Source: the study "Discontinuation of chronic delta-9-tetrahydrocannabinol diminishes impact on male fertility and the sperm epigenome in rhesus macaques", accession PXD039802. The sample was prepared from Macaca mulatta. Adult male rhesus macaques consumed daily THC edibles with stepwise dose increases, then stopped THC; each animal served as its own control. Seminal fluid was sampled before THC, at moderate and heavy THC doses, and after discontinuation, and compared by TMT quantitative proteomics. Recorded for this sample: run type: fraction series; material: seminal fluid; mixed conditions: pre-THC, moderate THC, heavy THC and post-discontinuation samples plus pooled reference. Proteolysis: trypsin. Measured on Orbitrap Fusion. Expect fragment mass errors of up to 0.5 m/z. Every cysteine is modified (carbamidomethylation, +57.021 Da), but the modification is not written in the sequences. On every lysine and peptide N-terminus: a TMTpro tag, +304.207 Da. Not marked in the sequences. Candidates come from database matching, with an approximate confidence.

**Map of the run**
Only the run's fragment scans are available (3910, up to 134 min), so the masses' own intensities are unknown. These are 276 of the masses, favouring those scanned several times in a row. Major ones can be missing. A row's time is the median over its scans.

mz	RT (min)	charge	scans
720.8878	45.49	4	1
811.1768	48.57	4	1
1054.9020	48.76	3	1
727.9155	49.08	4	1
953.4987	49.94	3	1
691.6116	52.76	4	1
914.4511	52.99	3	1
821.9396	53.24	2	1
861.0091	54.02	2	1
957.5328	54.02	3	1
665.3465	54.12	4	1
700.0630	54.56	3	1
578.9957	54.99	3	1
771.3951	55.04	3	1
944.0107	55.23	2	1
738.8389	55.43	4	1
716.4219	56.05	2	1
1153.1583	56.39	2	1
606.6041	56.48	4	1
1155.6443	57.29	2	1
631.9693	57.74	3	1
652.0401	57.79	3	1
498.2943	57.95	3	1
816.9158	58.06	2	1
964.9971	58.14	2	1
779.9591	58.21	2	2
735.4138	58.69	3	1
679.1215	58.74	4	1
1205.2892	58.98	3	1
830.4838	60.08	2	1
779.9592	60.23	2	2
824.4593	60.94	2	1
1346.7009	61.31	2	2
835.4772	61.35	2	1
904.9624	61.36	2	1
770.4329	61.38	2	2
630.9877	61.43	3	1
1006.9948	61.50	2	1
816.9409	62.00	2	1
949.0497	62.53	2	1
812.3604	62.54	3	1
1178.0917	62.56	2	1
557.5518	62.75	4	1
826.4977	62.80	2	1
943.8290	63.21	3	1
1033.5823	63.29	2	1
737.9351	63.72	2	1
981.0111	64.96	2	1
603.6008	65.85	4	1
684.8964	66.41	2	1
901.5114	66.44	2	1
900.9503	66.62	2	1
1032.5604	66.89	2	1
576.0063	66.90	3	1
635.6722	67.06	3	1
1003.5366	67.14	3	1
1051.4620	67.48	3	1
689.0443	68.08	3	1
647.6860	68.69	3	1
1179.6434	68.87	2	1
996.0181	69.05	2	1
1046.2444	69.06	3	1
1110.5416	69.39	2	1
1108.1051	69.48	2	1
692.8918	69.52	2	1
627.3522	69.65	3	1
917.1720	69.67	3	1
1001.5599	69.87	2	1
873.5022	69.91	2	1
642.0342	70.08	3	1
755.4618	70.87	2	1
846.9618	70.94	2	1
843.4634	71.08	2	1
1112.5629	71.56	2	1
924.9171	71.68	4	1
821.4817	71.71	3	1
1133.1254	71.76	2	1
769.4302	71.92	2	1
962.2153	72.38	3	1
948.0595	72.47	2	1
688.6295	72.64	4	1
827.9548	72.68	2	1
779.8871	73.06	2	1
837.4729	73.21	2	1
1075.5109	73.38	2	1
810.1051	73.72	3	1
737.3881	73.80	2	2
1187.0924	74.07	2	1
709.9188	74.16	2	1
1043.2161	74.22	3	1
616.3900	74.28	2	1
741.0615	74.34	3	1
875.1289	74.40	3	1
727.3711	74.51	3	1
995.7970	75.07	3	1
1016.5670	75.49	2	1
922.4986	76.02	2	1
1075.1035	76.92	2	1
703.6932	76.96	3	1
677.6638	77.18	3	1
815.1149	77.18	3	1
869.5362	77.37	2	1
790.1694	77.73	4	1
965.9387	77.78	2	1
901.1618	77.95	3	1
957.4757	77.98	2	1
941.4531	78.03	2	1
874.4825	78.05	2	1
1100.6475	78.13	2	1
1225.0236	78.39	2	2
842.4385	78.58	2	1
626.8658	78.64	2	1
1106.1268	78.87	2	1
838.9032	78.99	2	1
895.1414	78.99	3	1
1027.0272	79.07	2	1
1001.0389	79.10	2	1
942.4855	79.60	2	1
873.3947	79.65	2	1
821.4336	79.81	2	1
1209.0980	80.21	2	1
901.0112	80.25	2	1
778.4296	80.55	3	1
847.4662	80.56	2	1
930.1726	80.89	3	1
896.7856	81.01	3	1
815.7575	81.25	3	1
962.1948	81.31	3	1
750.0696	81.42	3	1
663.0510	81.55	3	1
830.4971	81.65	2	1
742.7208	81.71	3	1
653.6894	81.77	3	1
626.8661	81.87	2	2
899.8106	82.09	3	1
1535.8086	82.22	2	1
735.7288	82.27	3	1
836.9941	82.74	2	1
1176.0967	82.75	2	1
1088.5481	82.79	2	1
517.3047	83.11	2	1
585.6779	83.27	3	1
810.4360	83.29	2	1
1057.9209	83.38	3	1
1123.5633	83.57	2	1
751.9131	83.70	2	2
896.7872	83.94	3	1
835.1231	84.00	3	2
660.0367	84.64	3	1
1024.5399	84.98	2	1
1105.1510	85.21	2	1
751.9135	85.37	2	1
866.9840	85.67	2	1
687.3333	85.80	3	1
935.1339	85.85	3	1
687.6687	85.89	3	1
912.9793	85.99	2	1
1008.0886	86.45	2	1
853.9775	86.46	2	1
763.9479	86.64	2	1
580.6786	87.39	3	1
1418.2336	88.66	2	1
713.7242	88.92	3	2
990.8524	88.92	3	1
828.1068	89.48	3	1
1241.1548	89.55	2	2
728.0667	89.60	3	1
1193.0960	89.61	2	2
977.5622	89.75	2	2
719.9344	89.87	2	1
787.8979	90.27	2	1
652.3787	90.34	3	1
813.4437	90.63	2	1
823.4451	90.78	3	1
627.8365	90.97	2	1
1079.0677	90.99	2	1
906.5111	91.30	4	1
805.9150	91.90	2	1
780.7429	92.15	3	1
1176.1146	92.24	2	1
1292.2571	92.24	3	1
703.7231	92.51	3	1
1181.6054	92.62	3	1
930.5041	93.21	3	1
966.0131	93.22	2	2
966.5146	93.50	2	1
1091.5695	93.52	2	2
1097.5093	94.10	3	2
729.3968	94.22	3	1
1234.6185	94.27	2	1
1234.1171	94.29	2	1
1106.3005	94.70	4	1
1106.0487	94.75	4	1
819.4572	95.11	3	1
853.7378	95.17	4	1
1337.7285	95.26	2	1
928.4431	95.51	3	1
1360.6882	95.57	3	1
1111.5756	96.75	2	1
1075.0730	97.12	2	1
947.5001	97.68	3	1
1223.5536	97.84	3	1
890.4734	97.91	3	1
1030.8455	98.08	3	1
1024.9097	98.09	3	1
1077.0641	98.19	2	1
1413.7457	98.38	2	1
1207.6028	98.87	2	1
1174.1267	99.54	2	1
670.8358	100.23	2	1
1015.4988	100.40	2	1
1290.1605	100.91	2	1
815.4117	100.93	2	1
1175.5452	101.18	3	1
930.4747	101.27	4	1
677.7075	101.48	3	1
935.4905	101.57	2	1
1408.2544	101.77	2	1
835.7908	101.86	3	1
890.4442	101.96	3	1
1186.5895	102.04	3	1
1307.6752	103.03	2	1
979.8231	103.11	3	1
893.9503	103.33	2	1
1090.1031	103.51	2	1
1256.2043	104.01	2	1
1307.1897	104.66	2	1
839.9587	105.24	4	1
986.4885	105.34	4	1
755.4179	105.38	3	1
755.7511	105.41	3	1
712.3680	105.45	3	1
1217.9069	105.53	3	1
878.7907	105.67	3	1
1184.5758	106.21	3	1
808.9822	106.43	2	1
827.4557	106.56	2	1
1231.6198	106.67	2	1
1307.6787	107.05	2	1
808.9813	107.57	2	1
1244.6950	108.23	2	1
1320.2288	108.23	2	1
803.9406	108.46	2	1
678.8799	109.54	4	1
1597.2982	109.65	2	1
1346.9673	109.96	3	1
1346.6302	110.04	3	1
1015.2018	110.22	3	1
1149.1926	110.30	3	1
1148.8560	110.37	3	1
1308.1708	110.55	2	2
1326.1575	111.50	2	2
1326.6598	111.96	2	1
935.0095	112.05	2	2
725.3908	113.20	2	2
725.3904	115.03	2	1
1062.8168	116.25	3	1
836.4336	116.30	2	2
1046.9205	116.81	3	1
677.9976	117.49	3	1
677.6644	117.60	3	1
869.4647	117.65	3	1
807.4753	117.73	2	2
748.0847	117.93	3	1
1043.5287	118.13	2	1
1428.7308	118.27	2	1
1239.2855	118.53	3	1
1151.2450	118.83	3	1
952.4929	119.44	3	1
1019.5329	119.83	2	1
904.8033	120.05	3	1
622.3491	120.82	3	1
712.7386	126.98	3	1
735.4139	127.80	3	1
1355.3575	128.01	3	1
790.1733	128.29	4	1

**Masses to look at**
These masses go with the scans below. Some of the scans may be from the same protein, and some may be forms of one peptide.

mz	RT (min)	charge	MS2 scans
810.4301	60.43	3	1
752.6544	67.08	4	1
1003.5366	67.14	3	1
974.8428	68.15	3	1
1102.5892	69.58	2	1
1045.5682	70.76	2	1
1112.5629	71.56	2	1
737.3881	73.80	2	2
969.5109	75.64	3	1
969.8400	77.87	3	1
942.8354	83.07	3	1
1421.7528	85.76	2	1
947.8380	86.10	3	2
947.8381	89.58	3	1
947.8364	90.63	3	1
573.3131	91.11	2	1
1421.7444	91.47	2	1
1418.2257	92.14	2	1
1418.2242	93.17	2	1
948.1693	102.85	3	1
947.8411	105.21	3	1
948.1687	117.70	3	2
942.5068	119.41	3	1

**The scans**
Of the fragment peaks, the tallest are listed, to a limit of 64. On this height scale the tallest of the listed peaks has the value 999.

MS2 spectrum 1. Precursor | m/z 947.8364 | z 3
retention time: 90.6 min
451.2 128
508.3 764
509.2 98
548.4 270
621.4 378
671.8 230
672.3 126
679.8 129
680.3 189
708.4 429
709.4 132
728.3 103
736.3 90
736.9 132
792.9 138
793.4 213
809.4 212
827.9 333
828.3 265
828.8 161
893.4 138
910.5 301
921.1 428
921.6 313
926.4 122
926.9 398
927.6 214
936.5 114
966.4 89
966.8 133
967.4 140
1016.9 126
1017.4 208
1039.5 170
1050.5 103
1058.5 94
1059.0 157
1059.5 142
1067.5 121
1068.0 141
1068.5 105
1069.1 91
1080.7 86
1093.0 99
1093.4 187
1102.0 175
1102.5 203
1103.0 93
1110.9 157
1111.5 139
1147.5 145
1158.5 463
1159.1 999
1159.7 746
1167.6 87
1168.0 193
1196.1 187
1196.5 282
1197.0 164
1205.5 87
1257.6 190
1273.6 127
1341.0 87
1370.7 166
Assignments:
451.2	y1
508.3	y2
621.4	y3
708.4	y4
809.4	y5
910.5	y6
1039.5	y7
1273.6	y9
1205.5	b8
671.8	b9++
728.3	b10++
966.4	b14++
1017.4	b15++
1067.5	b16++
1110.9	b17++
1168.0	b18++
1196.5	b19++
1058.5	b16-H2O++
1102.0	b17-H2O++
1158.5	b18-H2O++
509.2	y2 isotope
709.4	y4 isotope
Matches:
1. MVNGQEELHIISM[Oxidation]ETTSIGK, fairly high, 95%
From: Protein-glutamine gamma-glutamyltransferase 4 (TGM4, A0A5F8AHV0)

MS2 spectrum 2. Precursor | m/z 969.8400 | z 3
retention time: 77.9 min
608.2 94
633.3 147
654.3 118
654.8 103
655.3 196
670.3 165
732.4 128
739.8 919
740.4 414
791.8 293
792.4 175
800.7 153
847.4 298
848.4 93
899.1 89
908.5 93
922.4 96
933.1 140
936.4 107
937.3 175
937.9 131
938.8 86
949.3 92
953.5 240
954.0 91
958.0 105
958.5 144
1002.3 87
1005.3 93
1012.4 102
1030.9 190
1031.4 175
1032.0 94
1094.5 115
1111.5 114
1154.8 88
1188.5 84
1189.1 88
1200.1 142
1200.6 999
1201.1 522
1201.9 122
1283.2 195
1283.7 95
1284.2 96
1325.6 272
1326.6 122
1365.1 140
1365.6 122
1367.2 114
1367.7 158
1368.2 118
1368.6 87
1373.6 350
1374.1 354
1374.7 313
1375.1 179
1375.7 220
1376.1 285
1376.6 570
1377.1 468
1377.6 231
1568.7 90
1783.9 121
Assignments:
608.2	y5
670.3	y9++
791.8	y11++
899.1	y13++
1030.9	y15++
1188.5	y18++
633.3	b3
732.4	b4
847.4	b5
1111.5	b7
1325.6	b9
1568.7	b11
1201.1	b16++
1367.7	b19++
1094.5	b7-NH3 or b14++
848.4	b5 isotope
1326.6	b9 isotope
Matches:
1. NLTVDTYVN[Deamidated]ENGEKITNMSR, low, 60%
2. NLTVDTYVNEN[Deamidated]GEKITNMSR, very low, 35%
From: Protein-glutamine gamma-glutamyltransferase 4 (TGM4, A0A5F8AHV0)

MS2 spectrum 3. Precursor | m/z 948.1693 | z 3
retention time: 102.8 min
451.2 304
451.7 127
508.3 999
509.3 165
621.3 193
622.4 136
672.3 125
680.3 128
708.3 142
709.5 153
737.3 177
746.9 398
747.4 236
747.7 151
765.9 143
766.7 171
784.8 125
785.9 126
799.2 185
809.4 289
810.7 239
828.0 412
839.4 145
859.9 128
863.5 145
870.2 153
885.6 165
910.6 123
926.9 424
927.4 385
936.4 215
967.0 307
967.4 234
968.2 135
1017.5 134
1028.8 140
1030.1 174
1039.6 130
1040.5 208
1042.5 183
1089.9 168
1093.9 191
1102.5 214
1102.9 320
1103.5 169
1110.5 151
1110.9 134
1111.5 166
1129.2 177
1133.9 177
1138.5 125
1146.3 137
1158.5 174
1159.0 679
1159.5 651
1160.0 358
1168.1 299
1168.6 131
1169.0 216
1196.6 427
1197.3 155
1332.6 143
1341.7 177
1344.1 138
Against scan 1, this peptide measures about 1.00 Da heavier. The peaks in common include scan 1's b19++, y1, y2, y3, y4, y5, y6 and y7.
Assignments:
451.2	y1
508.3	y2
621.3	y3
708.3	y4
809.4	y5
910.6	y6
1039.6	y7
672.3	b9++
785.9	b11++
967.0	b14++
1017.5	b15++
1111.5	b17++
1168.1	b18++
1196.6	b19++
1102.5	b17-H2O++
1159.0	b18-H2O++
936.4	a6
509.3	y2 isotope
Matches:
1. MVN[Deamidated]GQEELHIISM[Oxidation]ETTSIGK, fairly high, 90%
2. MVNGQ[Deamidated]EELHIISM[Oxidation]ETTSIGK, very low, 5%
From: Protein-glutamine gamma-glutamyltransferase 4 (TGM4, A0A5F8AHV0)

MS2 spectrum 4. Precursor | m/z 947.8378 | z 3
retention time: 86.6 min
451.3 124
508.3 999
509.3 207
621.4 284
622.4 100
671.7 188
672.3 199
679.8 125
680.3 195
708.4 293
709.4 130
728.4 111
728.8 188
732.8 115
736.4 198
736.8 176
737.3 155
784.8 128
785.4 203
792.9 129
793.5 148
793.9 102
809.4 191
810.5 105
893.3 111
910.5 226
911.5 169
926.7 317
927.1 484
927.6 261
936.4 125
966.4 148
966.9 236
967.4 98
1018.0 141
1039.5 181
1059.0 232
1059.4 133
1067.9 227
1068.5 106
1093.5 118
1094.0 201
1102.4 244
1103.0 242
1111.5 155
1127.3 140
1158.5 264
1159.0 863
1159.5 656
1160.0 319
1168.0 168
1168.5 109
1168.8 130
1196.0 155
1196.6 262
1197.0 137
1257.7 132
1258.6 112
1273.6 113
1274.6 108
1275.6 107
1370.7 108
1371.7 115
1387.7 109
The same precursor as scan 1, but 4 min earlier. A modification may sit on another residue here, which would move the fragments between the two sites. Recurring here: scan 1's b19++, y1, y2, y3, y4, y5, y6 and y7.
Assignments:
451.3	y1
508.3	y2
621.4	y3
708.4	y4
809.4	y5
910.5	y6
1039.5	y7
1257.7	y9
1370.7	y10
679.8	b9++
736.4	b10++
792.9	b11++
966.9	b14++
1111.5	b17++
1196.6	b19++
1158.5	b18-H2O++
509.3	y2 isotope
622.4	y3 isotope
709.4	y4 isotope
810.5	y5 isotope
911.5	y6 isotope
1258.6	y9 isotope
1371.7	y10 isotope
Matches:
1. M[Oxidation]VNGQEELHIISMETTSIGK, medium, 75%
2. MVNGQEELHIISM[Oxidation]ETTSIGK, very low, 20%
From: Protein-glutamine gamma-glutamyltransferase 4 (TGM4, A0A5F8AHV0)

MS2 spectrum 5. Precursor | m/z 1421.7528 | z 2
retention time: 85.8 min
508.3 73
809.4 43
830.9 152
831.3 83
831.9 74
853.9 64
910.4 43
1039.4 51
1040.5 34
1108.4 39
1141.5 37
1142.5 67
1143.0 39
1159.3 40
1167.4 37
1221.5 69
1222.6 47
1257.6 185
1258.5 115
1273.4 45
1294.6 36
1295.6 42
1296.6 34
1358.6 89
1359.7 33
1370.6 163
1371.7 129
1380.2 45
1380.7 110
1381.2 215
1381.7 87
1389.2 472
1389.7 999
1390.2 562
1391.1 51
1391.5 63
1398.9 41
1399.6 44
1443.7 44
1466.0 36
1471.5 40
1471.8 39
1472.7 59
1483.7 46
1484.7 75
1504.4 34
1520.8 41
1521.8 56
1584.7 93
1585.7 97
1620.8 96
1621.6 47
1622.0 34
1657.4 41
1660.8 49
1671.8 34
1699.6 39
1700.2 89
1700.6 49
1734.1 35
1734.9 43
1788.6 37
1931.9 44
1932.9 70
Assignments:
508.3	y2
809.4	y5
910.4	y6
1039.4	y7
1257.6	y9
1370.6	y10
1483.7	y11
1620.8	y12
1108.4	b7
1221.5	b8
1358.6	b9
1471.5	b10
1584.7	b11
1671.8	b12
1931.9	b14
1443.7	a10
1040.5	y7 isotope
1222.6	b8 isotope
1258.5	y9 isotope
1359.7	b9 isotope
1371.7	y10 isotope
1585.7	b11 isotope
1621.6	y12 isotope
Matches:
1. M[Oxidation]VNGQEELHIISMETTSIGK picked at isotope +1, fairly high, 95%
From: Protein-glutamine gamma-glutamyltransferase 4 (TGM4, A0A5F8AHV0)

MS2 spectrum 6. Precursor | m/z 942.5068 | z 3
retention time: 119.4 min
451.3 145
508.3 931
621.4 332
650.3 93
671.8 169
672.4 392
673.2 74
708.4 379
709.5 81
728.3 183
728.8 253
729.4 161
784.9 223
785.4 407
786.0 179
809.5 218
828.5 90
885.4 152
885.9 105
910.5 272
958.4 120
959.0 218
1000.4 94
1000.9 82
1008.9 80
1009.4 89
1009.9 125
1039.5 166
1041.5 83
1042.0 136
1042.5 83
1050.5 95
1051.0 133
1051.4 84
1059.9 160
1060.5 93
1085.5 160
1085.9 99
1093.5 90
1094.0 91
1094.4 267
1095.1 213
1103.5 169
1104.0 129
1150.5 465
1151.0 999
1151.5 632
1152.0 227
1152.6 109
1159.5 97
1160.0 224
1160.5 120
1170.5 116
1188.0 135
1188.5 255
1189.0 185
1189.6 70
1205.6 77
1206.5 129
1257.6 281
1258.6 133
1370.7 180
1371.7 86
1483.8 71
Against scan 1, the neutral mass is about 15.99 Da lighter. Shared peaks include scan 1's b10++, y1, y2, y3, y4, y5, y6 and y7. Moved by the same mass, divided by the ion's charge: that scan's b15++ to 1009.4, b16++ to 1059.9, b18++ to 1160.0, y9 to 1257.6.
Assignments:
451.3	y1
508.3	y2
621.4	y3
708.4	y4
809.5	y5
910.5	y6
1039.5	y7
1170.5	y8
1257.6	y9
1370.7	y10
1483.8	y11
1060.5	y16++
1205.6	b8
671.8	b9++
728.8	b10++
785.4	b11++
828.5	b12++
959.0	b14++
1009.4	b15++
1059.9	b16++
1103.5	b17++
1160.0	b18++
1188.0	b19++
1050.5	b16-H2O++
1094.0	b17-H2O++
1150.5	b18-H2O++
709.5	y4 isotope
1258.6	y9 isotope
1371.7	y10 isotope
Matches:
1. MVNGQEELHIISMETTSIGK, high, 99%
From: Protein-glutamine gamma-glutamyltransferase 4 (TGM4, A0A5F8AHV0)

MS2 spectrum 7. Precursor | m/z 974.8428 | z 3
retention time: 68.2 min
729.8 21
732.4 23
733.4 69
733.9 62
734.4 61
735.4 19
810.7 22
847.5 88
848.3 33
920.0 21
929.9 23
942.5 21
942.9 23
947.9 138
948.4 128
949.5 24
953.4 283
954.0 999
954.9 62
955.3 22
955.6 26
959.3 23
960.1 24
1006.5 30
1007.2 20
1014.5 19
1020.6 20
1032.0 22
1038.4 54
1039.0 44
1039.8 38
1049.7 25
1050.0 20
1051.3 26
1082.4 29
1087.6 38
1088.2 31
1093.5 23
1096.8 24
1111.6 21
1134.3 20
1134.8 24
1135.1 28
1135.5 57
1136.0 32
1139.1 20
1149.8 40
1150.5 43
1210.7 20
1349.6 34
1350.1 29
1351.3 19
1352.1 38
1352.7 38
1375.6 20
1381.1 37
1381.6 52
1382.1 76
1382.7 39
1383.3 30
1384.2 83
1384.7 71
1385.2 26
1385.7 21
Assignments:
847.5	b5
948.4	b6
1111.6	b7
1210.7	b8
949.5	b6 isotope
Matches:
1. NLTVDTYVNENGEKITNM[Oxidation]SR, fairly high, 90%
From: Protein-glutamine gamma-glutamyltransferase 4 (TGM4, A0A5F8AHV0)

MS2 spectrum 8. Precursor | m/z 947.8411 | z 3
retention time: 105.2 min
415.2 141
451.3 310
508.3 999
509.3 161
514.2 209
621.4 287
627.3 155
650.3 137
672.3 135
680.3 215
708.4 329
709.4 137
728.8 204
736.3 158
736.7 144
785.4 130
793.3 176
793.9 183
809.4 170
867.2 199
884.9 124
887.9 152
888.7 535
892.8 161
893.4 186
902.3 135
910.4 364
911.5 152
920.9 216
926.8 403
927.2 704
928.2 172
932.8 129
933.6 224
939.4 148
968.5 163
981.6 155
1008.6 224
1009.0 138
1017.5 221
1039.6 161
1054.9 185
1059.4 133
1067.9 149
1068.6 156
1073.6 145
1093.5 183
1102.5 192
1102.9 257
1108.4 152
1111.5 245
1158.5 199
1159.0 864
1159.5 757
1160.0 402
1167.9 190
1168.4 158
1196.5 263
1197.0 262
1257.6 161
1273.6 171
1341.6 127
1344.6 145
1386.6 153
Same precursor as scan 1, but 15 min later. A modification may sit on another residue here, which would move the fragments between the two sites. The peaks in common include that scan's b15++, y1, y2, y3, y4, y5, y6 and y7.
Assignments:
451.3	y1
508.3	y2
621.4	y3
708.4	y4
809.4	y5
910.4	y6
1039.6	y7
1257.6	y9
736.3	b10++
793.3	b11++
1017.5	b15++
1341.6	b9-NH3
1158.5	b18-H2O++
509.3	y2 isotope
709.4	y4 isotope
911.5	y6 isotope
Matches:
1. M[Oxidation]VNGQEELHIISMETTSIGK, fairly high, 90%
2. MVNGQEELHIISM[Oxidation]ETTSIGK, very low, 10%
From: Protein-glutamine gamma-glutamyltransferase 4 (TGM4, A0A5F8AHV0)

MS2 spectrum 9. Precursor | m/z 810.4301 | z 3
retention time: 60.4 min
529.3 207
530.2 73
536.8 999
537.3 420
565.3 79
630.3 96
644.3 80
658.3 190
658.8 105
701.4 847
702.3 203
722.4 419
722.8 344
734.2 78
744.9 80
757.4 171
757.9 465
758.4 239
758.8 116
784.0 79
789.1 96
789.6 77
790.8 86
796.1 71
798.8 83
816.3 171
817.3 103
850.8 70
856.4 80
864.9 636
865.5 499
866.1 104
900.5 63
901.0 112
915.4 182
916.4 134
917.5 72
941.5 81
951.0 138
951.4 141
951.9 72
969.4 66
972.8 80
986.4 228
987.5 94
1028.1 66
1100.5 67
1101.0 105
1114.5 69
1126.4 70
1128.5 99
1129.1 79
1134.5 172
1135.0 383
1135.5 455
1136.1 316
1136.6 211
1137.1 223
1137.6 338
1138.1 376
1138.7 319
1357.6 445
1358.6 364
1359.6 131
Assignments:
529.3	y4
630.3	y5
701.4	y6
816.3	y7
915.4	y8
986.4	y9
1114.5	y10
1357.6	y12
536.8	b4++
565.3	b5++
658.3	b6++
722.4	b7++
757.9	b8++
864.9	b10++
901.0	b11++
951.4	b12++
1128.5	b15++
969.4	y9-NH3
530.2	y4 isotope
702.3	y6 isotope
817.3	y7 isotope
916.4	y8 isotope
987.5	y9 isotope
1358.6	y12 isotope
Matches:
1. KGYDGWQAVDATPQER, high, 99%
From: Protein-glutamine gamma-glutamyltransferase 4 (TGM4, A0A5F8AHV0)

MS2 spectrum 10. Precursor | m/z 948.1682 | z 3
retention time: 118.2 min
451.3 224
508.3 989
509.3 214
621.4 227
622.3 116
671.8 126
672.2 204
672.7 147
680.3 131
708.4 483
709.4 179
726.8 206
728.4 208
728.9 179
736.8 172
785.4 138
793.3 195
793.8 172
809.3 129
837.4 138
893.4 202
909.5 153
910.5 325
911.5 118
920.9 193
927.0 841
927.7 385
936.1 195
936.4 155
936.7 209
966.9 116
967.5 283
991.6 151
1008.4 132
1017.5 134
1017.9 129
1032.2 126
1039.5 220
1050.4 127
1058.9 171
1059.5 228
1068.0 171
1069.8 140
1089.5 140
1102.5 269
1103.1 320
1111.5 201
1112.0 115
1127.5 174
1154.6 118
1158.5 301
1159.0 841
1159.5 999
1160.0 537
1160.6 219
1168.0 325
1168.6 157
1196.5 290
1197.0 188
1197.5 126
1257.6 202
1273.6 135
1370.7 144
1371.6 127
The same precursor as scan 3, but 15 min later. The peaks in common include that scan's b18++, b19++, y1, y2, y3, y4, y6 and y7.
Assignments:
451.3	y1
508.3	y2
621.4	y3
708.4	y4
910.5	y6
1039.5	y7
1273.6	y9
1154.6	y18++
672.2	b9++
728.9	b10++
785.4	b11++
967.5	b14++
1017.5	b15++
1068.0	b16++
1111.5	b17++
1168.0	b18++
1196.5	b19++
1102.5	b17-H2O++
1159.0	b18-H2O++
936.4	a6
893.4	y6-NH3 or b13-H2O++
509.3	y2 isotope
709.4	y4 isotope
911.5	y6 isotope
Matches:
1. MVN[Deamidated]GQEELHIISM[Oxidation]ETTSIGK, low, 55%
2. M[Oxidation]VN[Deamidated]GQEELHIISMETTSIGK, very low, 30%
3. M[Oxidation]VNGQ[Deamidated]EELHIISMETTSIGK, very low, 5%
From: Protein-glutamine gamma-glutamyltransferase 4 (TGM4, A0A5F8AHV0)

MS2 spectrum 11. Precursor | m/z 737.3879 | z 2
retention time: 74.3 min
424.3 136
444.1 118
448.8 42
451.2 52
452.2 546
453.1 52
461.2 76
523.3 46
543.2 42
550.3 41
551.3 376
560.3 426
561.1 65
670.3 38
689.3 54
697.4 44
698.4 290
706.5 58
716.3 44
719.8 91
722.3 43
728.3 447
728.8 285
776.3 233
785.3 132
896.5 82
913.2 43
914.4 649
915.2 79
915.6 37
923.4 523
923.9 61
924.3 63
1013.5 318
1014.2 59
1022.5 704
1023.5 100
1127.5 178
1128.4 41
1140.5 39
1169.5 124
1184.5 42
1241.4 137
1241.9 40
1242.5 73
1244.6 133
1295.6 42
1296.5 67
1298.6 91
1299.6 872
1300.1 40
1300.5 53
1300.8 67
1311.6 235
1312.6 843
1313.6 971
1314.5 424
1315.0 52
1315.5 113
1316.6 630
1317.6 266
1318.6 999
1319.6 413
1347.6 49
Assignments:
461.2	y4
560.3	y5
689.3	y6
776.3	y7
923.4	y8
1022.5	y9
452.2	b1
551.3	b2
698.4	b3
785.3	b4
914.4	b5
1013.5	b6
1127.5	b7
1184.5	b8
1299.6	b9
444.1	y4-NH3
543.2	y5-NH3
896.5	b5-H2O
424.3	a1
523.3	a2
670.3	a3
728.3	p-H2O++
453.1	b1 isotope
1023.5	y9 isotope
1128.4	b7 isotope
Matches:
1. FVFSEVNGDR, high, 99%
From: Protein-glutamine gamma-glutamyltransferase 4 (TGM4, A0A5F8AHV0)

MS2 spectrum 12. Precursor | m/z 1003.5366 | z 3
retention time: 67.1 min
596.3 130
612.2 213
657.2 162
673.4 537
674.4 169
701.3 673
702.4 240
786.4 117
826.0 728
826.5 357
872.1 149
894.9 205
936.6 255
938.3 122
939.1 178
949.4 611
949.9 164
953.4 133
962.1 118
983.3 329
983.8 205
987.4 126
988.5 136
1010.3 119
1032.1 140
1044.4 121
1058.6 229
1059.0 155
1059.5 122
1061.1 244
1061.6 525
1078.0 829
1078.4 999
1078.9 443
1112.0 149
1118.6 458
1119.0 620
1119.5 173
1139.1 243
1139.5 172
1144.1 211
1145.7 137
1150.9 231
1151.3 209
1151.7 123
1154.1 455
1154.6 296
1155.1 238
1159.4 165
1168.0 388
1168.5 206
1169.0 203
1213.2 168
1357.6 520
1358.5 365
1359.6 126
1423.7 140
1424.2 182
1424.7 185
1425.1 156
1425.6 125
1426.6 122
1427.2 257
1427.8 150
Assignments:
701.3	y6
1357.6	y12
1112.0	y17++
1168.0	y18++
673.4	b3
786.4	b4
826.0	b9++
1154.1	b15++
612.2	y5-H2O
674.4	b3 isotope
702.4	y6 isotope
1358.5	y12 isotope
Matches:
1. RPDLPKGYDGWQAVDATPQER picked at isotope +1, low, 40%
2. something else, low, 60%
From: Protein-glutamine gamma-glutamyltransferase 4 (TGM4, A0A5F8AHV0), if the peptide is right

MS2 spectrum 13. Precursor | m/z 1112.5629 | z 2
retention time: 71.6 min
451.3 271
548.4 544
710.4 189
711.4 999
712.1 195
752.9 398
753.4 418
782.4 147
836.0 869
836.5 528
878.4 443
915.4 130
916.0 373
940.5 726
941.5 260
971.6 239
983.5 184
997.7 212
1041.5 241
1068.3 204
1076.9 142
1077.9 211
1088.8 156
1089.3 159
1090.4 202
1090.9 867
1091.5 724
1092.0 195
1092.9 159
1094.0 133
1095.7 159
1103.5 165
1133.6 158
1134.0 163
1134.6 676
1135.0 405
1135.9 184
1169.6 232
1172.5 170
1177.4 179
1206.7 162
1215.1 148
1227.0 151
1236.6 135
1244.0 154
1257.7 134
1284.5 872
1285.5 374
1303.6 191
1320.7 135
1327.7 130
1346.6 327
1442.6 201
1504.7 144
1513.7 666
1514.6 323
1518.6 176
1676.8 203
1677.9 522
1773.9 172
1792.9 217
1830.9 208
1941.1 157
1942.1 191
Assignments:
451.3	y1
711.4	y3
782.4	y4
940.5	y6
1346.6	y9
1518.6	y11
878.4	b5
1041.5	b6
1169.6	b7
1284.5	b8
1442.6	b10
1513.7	b11
1773.9	b13
1103.5	p-H2O++
941.5	y6 isotope
1285.5	b8 isotope
1514.6	b11 isotope
Matches:
1. NWTGDYQDGTAPYK, high, 99%
From: Protein-glutamine gamma-glutamyltransferase 4 (TGM4, A0A5F8AHV0)

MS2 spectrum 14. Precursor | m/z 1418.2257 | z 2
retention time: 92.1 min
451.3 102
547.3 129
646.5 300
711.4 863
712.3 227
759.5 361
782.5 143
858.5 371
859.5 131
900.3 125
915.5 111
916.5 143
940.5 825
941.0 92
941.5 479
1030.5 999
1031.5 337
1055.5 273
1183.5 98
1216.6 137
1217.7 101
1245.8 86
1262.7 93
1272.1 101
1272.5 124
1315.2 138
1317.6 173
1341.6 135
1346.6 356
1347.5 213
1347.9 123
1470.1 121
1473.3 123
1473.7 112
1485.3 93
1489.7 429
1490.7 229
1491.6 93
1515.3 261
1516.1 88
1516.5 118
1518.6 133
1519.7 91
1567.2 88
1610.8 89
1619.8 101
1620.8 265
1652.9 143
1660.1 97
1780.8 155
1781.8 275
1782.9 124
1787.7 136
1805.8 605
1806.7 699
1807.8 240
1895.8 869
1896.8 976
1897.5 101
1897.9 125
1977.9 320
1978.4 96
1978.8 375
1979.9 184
Against scan 13, this peptide measures about 611.33 Da heavier. The peaks in common include scan 13's y1, y3, y4, y6, y9 and y11. Shifted by that mass: that scan's b5 to 1489.7 (b12 here), b6 to 1652.9 (b13 here), b7 to 1780.8 (b14 here), b8 to 1895.8 (b15 here).
Assignments:
451.3	y1
711.4	y3
782.5	y4
940.5	y6
1055.5	y7
1183.5	y8
1346.6	y9
1518.6	y11
1619.8	y12
1805.8	y13
1977.9	y15
547.3	b3
646.5	b4
759.5	b5
858.5	b6
915.5	b7
1030.5	b8
1216.6	b9
1317.6	b10
1489.7	b12
1652.9	b13
1780.8	b14
1895.8	b15
712.3	y3 isotope
859.5	b6 isotope
1031.5	b8 isotope
1217.7	b9 isotope
1347.5	y9 isotope
1490.7	b12 isotope
1519.7	y11 isotope
1806.7	y13 isotope
1896.8	b15 isotope
Matches:
1. GQGVLVGN[Deamidated]WTGDYQDGTAPYK, high, 98%
From: Protein-glutamine gamma-glutamyltransferase 4 (TGM4, A0A5F8AHV0)

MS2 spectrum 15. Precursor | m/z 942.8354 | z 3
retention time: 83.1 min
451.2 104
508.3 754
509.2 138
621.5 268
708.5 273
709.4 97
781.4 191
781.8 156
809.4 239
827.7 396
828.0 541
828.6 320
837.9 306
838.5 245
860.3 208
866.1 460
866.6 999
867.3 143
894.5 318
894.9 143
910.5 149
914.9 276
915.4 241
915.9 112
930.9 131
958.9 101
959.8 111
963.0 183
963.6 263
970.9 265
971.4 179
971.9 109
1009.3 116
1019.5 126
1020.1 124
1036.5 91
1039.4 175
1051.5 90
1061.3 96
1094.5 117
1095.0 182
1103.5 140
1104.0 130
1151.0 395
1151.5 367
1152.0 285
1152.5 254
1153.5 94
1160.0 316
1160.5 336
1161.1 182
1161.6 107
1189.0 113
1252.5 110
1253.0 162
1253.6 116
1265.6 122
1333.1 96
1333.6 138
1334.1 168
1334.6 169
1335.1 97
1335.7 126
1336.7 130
Relative to scan 6, this peptide measures about 0.99 Da heavier. Recurring here: scan 6's b17++, y1, y2, y3, y4, y5, y6 and y7.
Assignments:
451.2	y1
508.3	y2
621.5	y3
708.5	y4
809.4	y5
910.5	y6
1039.4	y7
894.5	b13++
958.9	b14++
1009.3	b15++
1103.5	b17++
1160.5	b18++
509.2	y2 isotope
709.4	y4 isotope
Matches:
1. MVN[Deamidated]GQEELHIISMETTSIGK, medium, 70%
2. MVNGQ[Deamidated]EELHIISMETTSIGK, very low, 10%
3. something else, very low, 20%
From: Protein-glutamine gamma-glutamyltransferase 4 (TGM4, A0A5F8AHV0)

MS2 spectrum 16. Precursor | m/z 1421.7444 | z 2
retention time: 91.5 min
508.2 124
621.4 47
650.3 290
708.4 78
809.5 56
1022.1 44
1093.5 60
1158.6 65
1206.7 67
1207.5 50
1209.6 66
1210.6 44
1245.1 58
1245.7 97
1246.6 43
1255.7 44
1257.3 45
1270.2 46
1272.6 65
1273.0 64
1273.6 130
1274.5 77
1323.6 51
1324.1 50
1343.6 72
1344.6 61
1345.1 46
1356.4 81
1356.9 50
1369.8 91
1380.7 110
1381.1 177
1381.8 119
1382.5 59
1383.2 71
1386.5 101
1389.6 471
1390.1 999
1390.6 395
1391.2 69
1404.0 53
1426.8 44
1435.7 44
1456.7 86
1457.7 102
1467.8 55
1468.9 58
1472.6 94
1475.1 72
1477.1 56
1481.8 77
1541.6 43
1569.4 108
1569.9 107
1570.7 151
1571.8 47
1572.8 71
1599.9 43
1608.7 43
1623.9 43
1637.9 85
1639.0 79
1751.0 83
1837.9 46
The same neutral mass as scan 3, in a different charge state, but 11 min earlier. Shared peaks include that scan's y2, y3, y4 and y5.
Assignments:
508.2	y2
621.4	y3
708.4	y4
809.5	y5
1273.6	y9
1386.5	y10
650.3	b3
1093.5	b7
1343.6	b9
1456.7	b10
1569.9	b11
1481.8	y11-H2O
1274.5	y9 isotope
1344.6	b9 isotope
Matches:
1. MVN[Deamidated]GQEELHIISM[Oxidation]ETTSIGK, fairly high, 95%
From: Protein-glutamine gamma-glutamyltransferase 4 (TGM4, A0A5F8AHV0)

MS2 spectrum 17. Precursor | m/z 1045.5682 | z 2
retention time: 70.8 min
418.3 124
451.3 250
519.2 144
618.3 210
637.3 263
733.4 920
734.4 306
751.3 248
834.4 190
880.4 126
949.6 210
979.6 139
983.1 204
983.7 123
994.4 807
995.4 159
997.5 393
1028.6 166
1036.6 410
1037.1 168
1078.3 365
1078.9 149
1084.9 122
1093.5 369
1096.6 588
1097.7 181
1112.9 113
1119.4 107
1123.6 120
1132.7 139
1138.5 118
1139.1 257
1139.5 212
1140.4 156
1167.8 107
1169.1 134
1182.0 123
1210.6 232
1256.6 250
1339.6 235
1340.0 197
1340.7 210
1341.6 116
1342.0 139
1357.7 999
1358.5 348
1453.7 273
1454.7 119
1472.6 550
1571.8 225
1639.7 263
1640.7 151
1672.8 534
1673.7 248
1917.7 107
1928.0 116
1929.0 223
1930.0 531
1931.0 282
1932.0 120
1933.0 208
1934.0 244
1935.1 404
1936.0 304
Assignments:
451.3	y1
637.3	y3
751.3	y4
880.4	y5
994.4	y6
1093.5	y7
1256.6	y8
1357.7	y9
1472.6	y10
1571.8	y11
1672.8	y12
418.3	b1
519.2	b2
618.3	b3
733.4	b4
834.4	b5
997.5	b6
1096.6	b7
1210.6	b8
1339.6	b9
1453.7	b10
1639.7	b12
979.6	b6-H2O
1036.6	p-H2O++
734.4	b4 isotope
995.4	y6 isotope
1097.7	b7 isotope
1358.5	y9 isotope
1640.7	b12 isotope
1673.7	y12 isotope
Matches:
1. LTVDTYVNENGEK, high, 99%
From: Protein-glutamine gamma-glutamyltransferase 4 (TGM4, A0A5F8AHV0)

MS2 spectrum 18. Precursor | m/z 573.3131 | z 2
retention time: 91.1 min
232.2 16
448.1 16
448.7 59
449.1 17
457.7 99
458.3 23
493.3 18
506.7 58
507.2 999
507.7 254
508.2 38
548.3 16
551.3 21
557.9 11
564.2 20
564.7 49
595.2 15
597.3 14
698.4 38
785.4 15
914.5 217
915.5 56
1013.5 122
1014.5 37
Relative to scan 11, the neutral mass is about 328.15 Da lighter. Recurring here: that scan's b2, b3, b4, b5 and b6. Shifted by that mass: scan 11's y5 to 232.2 (y2 here).
Assignments:
232.2	y2
551.3	b2
698.4	b3
785.4	b4
914.5	b5
1013.5	b6
564.2	p-H2O++
915.5	b5 isotope
1014.5	b6 isotope
Matches:
1. FVFSEVN, high, 99%
From: Protein-glutamine gamma-glutamyltransferase 4 (TGM4, A0A5F8AHV0)

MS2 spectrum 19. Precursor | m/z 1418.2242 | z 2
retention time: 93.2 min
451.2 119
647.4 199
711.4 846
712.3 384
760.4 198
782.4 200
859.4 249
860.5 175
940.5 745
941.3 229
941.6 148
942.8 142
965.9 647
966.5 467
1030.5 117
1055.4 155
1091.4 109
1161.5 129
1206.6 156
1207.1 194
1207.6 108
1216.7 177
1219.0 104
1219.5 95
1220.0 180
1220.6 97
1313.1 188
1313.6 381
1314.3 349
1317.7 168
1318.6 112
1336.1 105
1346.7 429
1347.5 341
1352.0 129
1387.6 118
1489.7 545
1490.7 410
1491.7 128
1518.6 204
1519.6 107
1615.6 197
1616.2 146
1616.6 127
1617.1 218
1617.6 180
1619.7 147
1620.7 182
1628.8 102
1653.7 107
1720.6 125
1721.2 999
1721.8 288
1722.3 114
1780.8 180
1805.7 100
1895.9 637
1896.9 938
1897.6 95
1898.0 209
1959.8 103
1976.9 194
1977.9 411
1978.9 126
The same precursor as scan 14. A modification may sit on another residue here, which would move the fragments between the two sites. Shared peaks include scan 14's y3, y4, y6, y7, y9, y11, y12 and y13.
Assignments:
451.2	y1
711.4	y3
782.4	y4
940.5	y6
1055.4	y7
1346.7	y9
1518.6	y11
1619.7	y12
1805.7	y13
1976.9	y15
647.4	b4
760.4	b5
859.4	b6
1030.5	b8
1216.7	b9
1317.7	b10
1489.7	b12
1780.8	b14
1895.9	b15
1959.8	y15-NH3
712.3	y3 isotope
860.5	b6 isotope
1318.6	b10 isotope
1347.5	y9 isotope
1490.7	b12 isotope
1519.6	y11 isotope
1620.7	y12 isotope
Matches:
1. GQ[Deamidated]GVLVGNWTGDYQDGTAPYK, fairly high, 90%
From: Protein-glutamine gamma-glutamyltransferase 4 (TGM4, A0A5F8AHV0)

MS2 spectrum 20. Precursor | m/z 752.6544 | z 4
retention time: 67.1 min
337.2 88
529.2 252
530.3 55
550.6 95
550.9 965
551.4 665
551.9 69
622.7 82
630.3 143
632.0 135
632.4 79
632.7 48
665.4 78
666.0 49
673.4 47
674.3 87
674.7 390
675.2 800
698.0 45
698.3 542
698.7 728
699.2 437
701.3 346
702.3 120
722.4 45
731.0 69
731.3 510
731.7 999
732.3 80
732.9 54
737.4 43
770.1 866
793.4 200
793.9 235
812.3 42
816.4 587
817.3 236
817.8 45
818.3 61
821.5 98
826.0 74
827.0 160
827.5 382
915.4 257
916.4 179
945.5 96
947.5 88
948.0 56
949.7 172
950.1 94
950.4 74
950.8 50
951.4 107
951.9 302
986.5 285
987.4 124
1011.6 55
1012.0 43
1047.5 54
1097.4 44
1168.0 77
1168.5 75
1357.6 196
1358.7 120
Compared with scan 9, this peptide measures about 578.32 Da heavier. The peaks in common include scan 9's y4, y5, y6, y7, y8, y9 and y12. Moved by the same mass, divided by the ion's charge: that scan's b4++ to 826.0 (b9++ here), b6++ to 947.5 (b11++ here), b7++ to 1011.6 (b12++ here), b8++ to 1047.5 (b13++ here).
Assignments:
529.2	y4
630.3	y5
701.3	y6
816.4	y7
915.4	y8
986.5	y9
1357.6	y12
1168.0	y18++
673.4	b3
337.2	b3++
826.0	b9++
947.5	b11++
632.0	b11+++
1011.6	b12++
674.7	b12+++
1047.5	b13++
698.7	b13+++
731.7	b14+++
770.1	b15+++
793.4	b16+++
827.5	b17+++
945.5	b20+++
702.3	y6 isotope
817.3	y7 isotope
916.4	y8 isotope
987.4	y9 isotope
1358.7	y12 isotope
Matches:
1. RPDLPKGYDGWQAVDATPQER, high, 99%
From: Protein-glutamine gamma-glutamyltransferase 4 (TGM4, A0A5F8AHV0)

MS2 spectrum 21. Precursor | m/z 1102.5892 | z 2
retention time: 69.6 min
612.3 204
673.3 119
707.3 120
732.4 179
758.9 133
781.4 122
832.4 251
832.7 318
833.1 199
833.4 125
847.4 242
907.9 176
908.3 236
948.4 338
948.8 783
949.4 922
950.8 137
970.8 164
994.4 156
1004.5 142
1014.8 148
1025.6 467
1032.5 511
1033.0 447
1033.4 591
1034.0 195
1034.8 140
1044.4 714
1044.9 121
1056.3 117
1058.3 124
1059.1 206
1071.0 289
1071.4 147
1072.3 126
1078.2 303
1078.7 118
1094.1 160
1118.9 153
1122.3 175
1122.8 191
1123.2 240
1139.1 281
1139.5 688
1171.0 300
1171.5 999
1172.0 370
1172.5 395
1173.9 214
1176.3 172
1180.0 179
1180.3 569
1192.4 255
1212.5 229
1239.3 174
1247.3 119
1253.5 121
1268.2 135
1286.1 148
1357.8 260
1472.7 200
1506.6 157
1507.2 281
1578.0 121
Relative to scan 17, this peptide measures about 114.04 Da heavier. Recurring here: that scan's y6, y9 and y10. Moved by the same mass: that scan's b3 to 732.4 (b4 here), b4 to 847.4 (b5 here), b5 to 948.8 (b6 here).
Assignments:
994.4	y6
1357.8	y9
1472.7	y10
732.4	b4
847.4	b5
948.8	b6
Matches:
1. NLTVDTYVNENGEK, fairly high, 90%
From: Protein-glutamine gamma-glutamyltransferase 4 (TGM4, A0A5F8AHV0)

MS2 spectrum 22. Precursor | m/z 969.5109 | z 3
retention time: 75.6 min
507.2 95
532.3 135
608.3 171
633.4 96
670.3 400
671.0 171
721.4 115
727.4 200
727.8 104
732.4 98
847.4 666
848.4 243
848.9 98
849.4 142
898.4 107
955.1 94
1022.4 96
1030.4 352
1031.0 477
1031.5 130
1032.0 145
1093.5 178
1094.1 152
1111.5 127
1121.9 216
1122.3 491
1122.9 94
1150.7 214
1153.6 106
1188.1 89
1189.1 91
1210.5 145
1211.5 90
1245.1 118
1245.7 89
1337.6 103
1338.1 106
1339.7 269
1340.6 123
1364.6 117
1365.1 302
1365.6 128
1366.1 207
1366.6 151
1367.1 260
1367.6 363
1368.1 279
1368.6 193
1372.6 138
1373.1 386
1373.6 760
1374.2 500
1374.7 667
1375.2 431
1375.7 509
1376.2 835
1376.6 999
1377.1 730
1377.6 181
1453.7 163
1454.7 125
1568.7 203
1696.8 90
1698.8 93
Compared with scan 7, the neutral mass is about 16.00 Da lighter. Recurring here: that scan's b5, b7 and b8.
Assignments:
507.2	y4
608.3	y5
721.4	y6
1153.6	y7
1339.7	y9
670.3	y9++
1696.8	y12
848.9	y12++
898.4	y13++
1031.0	y15++
1188.1	y18++
1245.1	y19++
532.3	b2
633.4	b3
732.4	b4
847.4	b5
1111.5	b7
1210.5	b8
1367.1	b19++
727.4	y10++ or b10++
1093.5	b14++ or b7-H2O
1453.7	y10 or b10
848.4	b5 isotope
1211.5	b8 isotope
1340.6	y9 isotope
Matches:
1. NLTVDTYVNENGEKITNMSR, high, 99%
From: Protein-glutamine gamma-glutamyltransferase 4 (TGM4, A0A5F8AHV0)

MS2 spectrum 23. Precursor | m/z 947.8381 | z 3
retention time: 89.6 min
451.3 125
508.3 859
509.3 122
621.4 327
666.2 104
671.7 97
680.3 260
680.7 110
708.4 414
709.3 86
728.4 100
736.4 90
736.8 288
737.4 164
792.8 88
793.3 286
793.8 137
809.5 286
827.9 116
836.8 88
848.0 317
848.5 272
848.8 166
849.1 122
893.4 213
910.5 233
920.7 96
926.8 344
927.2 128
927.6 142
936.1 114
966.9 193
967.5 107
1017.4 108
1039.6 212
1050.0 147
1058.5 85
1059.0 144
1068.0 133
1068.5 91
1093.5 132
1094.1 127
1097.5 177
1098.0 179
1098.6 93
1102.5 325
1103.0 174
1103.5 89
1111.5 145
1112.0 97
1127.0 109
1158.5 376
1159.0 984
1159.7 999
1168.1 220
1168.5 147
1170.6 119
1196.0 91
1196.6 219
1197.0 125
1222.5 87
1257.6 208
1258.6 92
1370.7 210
The same precursor as scan 1. A modification may sit on another residue here, which would move the fragments between the two sites. The peaks in common include scan 1's b19++, y1, y2, y3, y4, y5, y6 and y7.
Assignments:
451.3	y1
508.3	y2
621.4	y3
708.4	y4
809.5	y5
910.5	y6
1039.6	y7
1170.6	y8
1257.6	y9
1370.7	y10
736.8	b10++
793.3	b11++
836.8	b12++
966.9	b14++
1017.4	b15++
1068.0	b16++
1111.5	b17++
1168.1	b18++
1196.6	b19++
1058.5	b16-H2O++
1158.5	b18-H2O++
1102.5	b17-H2O++ or b17-NH3++
509.3	y2 isotope
709.3	y4 isotope
1258.6	y9 isotope
Matches:
1. M[Oxidation]VNGQEELHIISMETTSIGK, fairly high, 95%
From: Protein-glutamine gamma-glutamyltransferase 4 (TGM4, A0A5F8AHV0)

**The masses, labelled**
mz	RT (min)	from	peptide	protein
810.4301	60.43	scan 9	KGYDGWQAVDATPQER	TGM4
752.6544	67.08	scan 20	RPDLPKGYDGWQAVDATPQER	TGM4
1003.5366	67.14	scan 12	RPDLPKGYDGWQAVDATPQER picked at isotope +1 (only a guess)	TGM4, if the peptide is right
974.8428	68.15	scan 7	NLTVDTYVNENGEKITNM[Oxidation]SR	TGM4
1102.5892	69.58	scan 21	NLTVDTYVNENGEK	TGM4
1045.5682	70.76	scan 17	LTVDTYVNENGEK	TGM4
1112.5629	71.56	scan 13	NWTGDYQDGTAPYK	TGM4
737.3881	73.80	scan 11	FVFSEVNGDR	TGM4
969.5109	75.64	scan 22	NLTVDTYVNENGEKITNMSR	TGM4
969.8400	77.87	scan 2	NLTVDTYVN[Deamidated]ENGEKITNMSR (site uncertain)	TGM4
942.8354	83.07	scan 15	MVN[Deamidated]GQEELHIISMETTSIGK (site uncertain)	TGM4
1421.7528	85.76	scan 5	M[Oxidation]VNGQEELHIISMETTSIGK picked at isotope +1	TGM4
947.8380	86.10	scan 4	M[Oxidation]VNGQEELHIISMETTSIGK (site uncertain)	TGM4
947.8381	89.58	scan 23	M[Oxidation]VNGQEELHIISMETTSIGK	TGM4
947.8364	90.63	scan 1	MVNGQEELHIISM[Oxidation]ETTSIGK	TGM4
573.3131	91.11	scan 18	FVFSEVN	TGM4
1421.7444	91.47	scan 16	MVN[Deamidated]GQEELHIISM[Oxidation]ETTSIGK	TGM4
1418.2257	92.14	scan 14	GQGVLVGN[Deamidated]WTGDYQDGTAPYK	TGM4
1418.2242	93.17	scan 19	GQ[Deamidated]GVLVGNWTGDYQDGTAPYK	TGM4
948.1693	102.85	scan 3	MVN[Deamidated]GQEELHIISM[Oxidation]ETTSIGK (site uncertain)	TGM4
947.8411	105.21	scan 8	M[Oxidation]VNGQEELHIISMETTSIGK (site uncertain)	TGM4
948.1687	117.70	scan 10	MVN[Deamidated]GQEELHIISM[Oxidation]ETTSIGK (site uncertain)	TGM4
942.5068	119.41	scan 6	MVNGQEELHIISMETTSIGK	TGM4

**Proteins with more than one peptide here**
- Scans 1, 2, 3, 4, 5, 6, 7, 8, 9, 10, 11, 13, 14, 15, 16, 17, 18, 19, 20, 21, 22 and 23: 10 peptides of Protein-glutamine gamma-glutamyltransferase 4 (TGM4, A0A5F8AHV0). These scans cover residues 225-245, 301-320, 336-356, 384-393 and 400-419 of its 684 residues. Scan 12 may belong here too.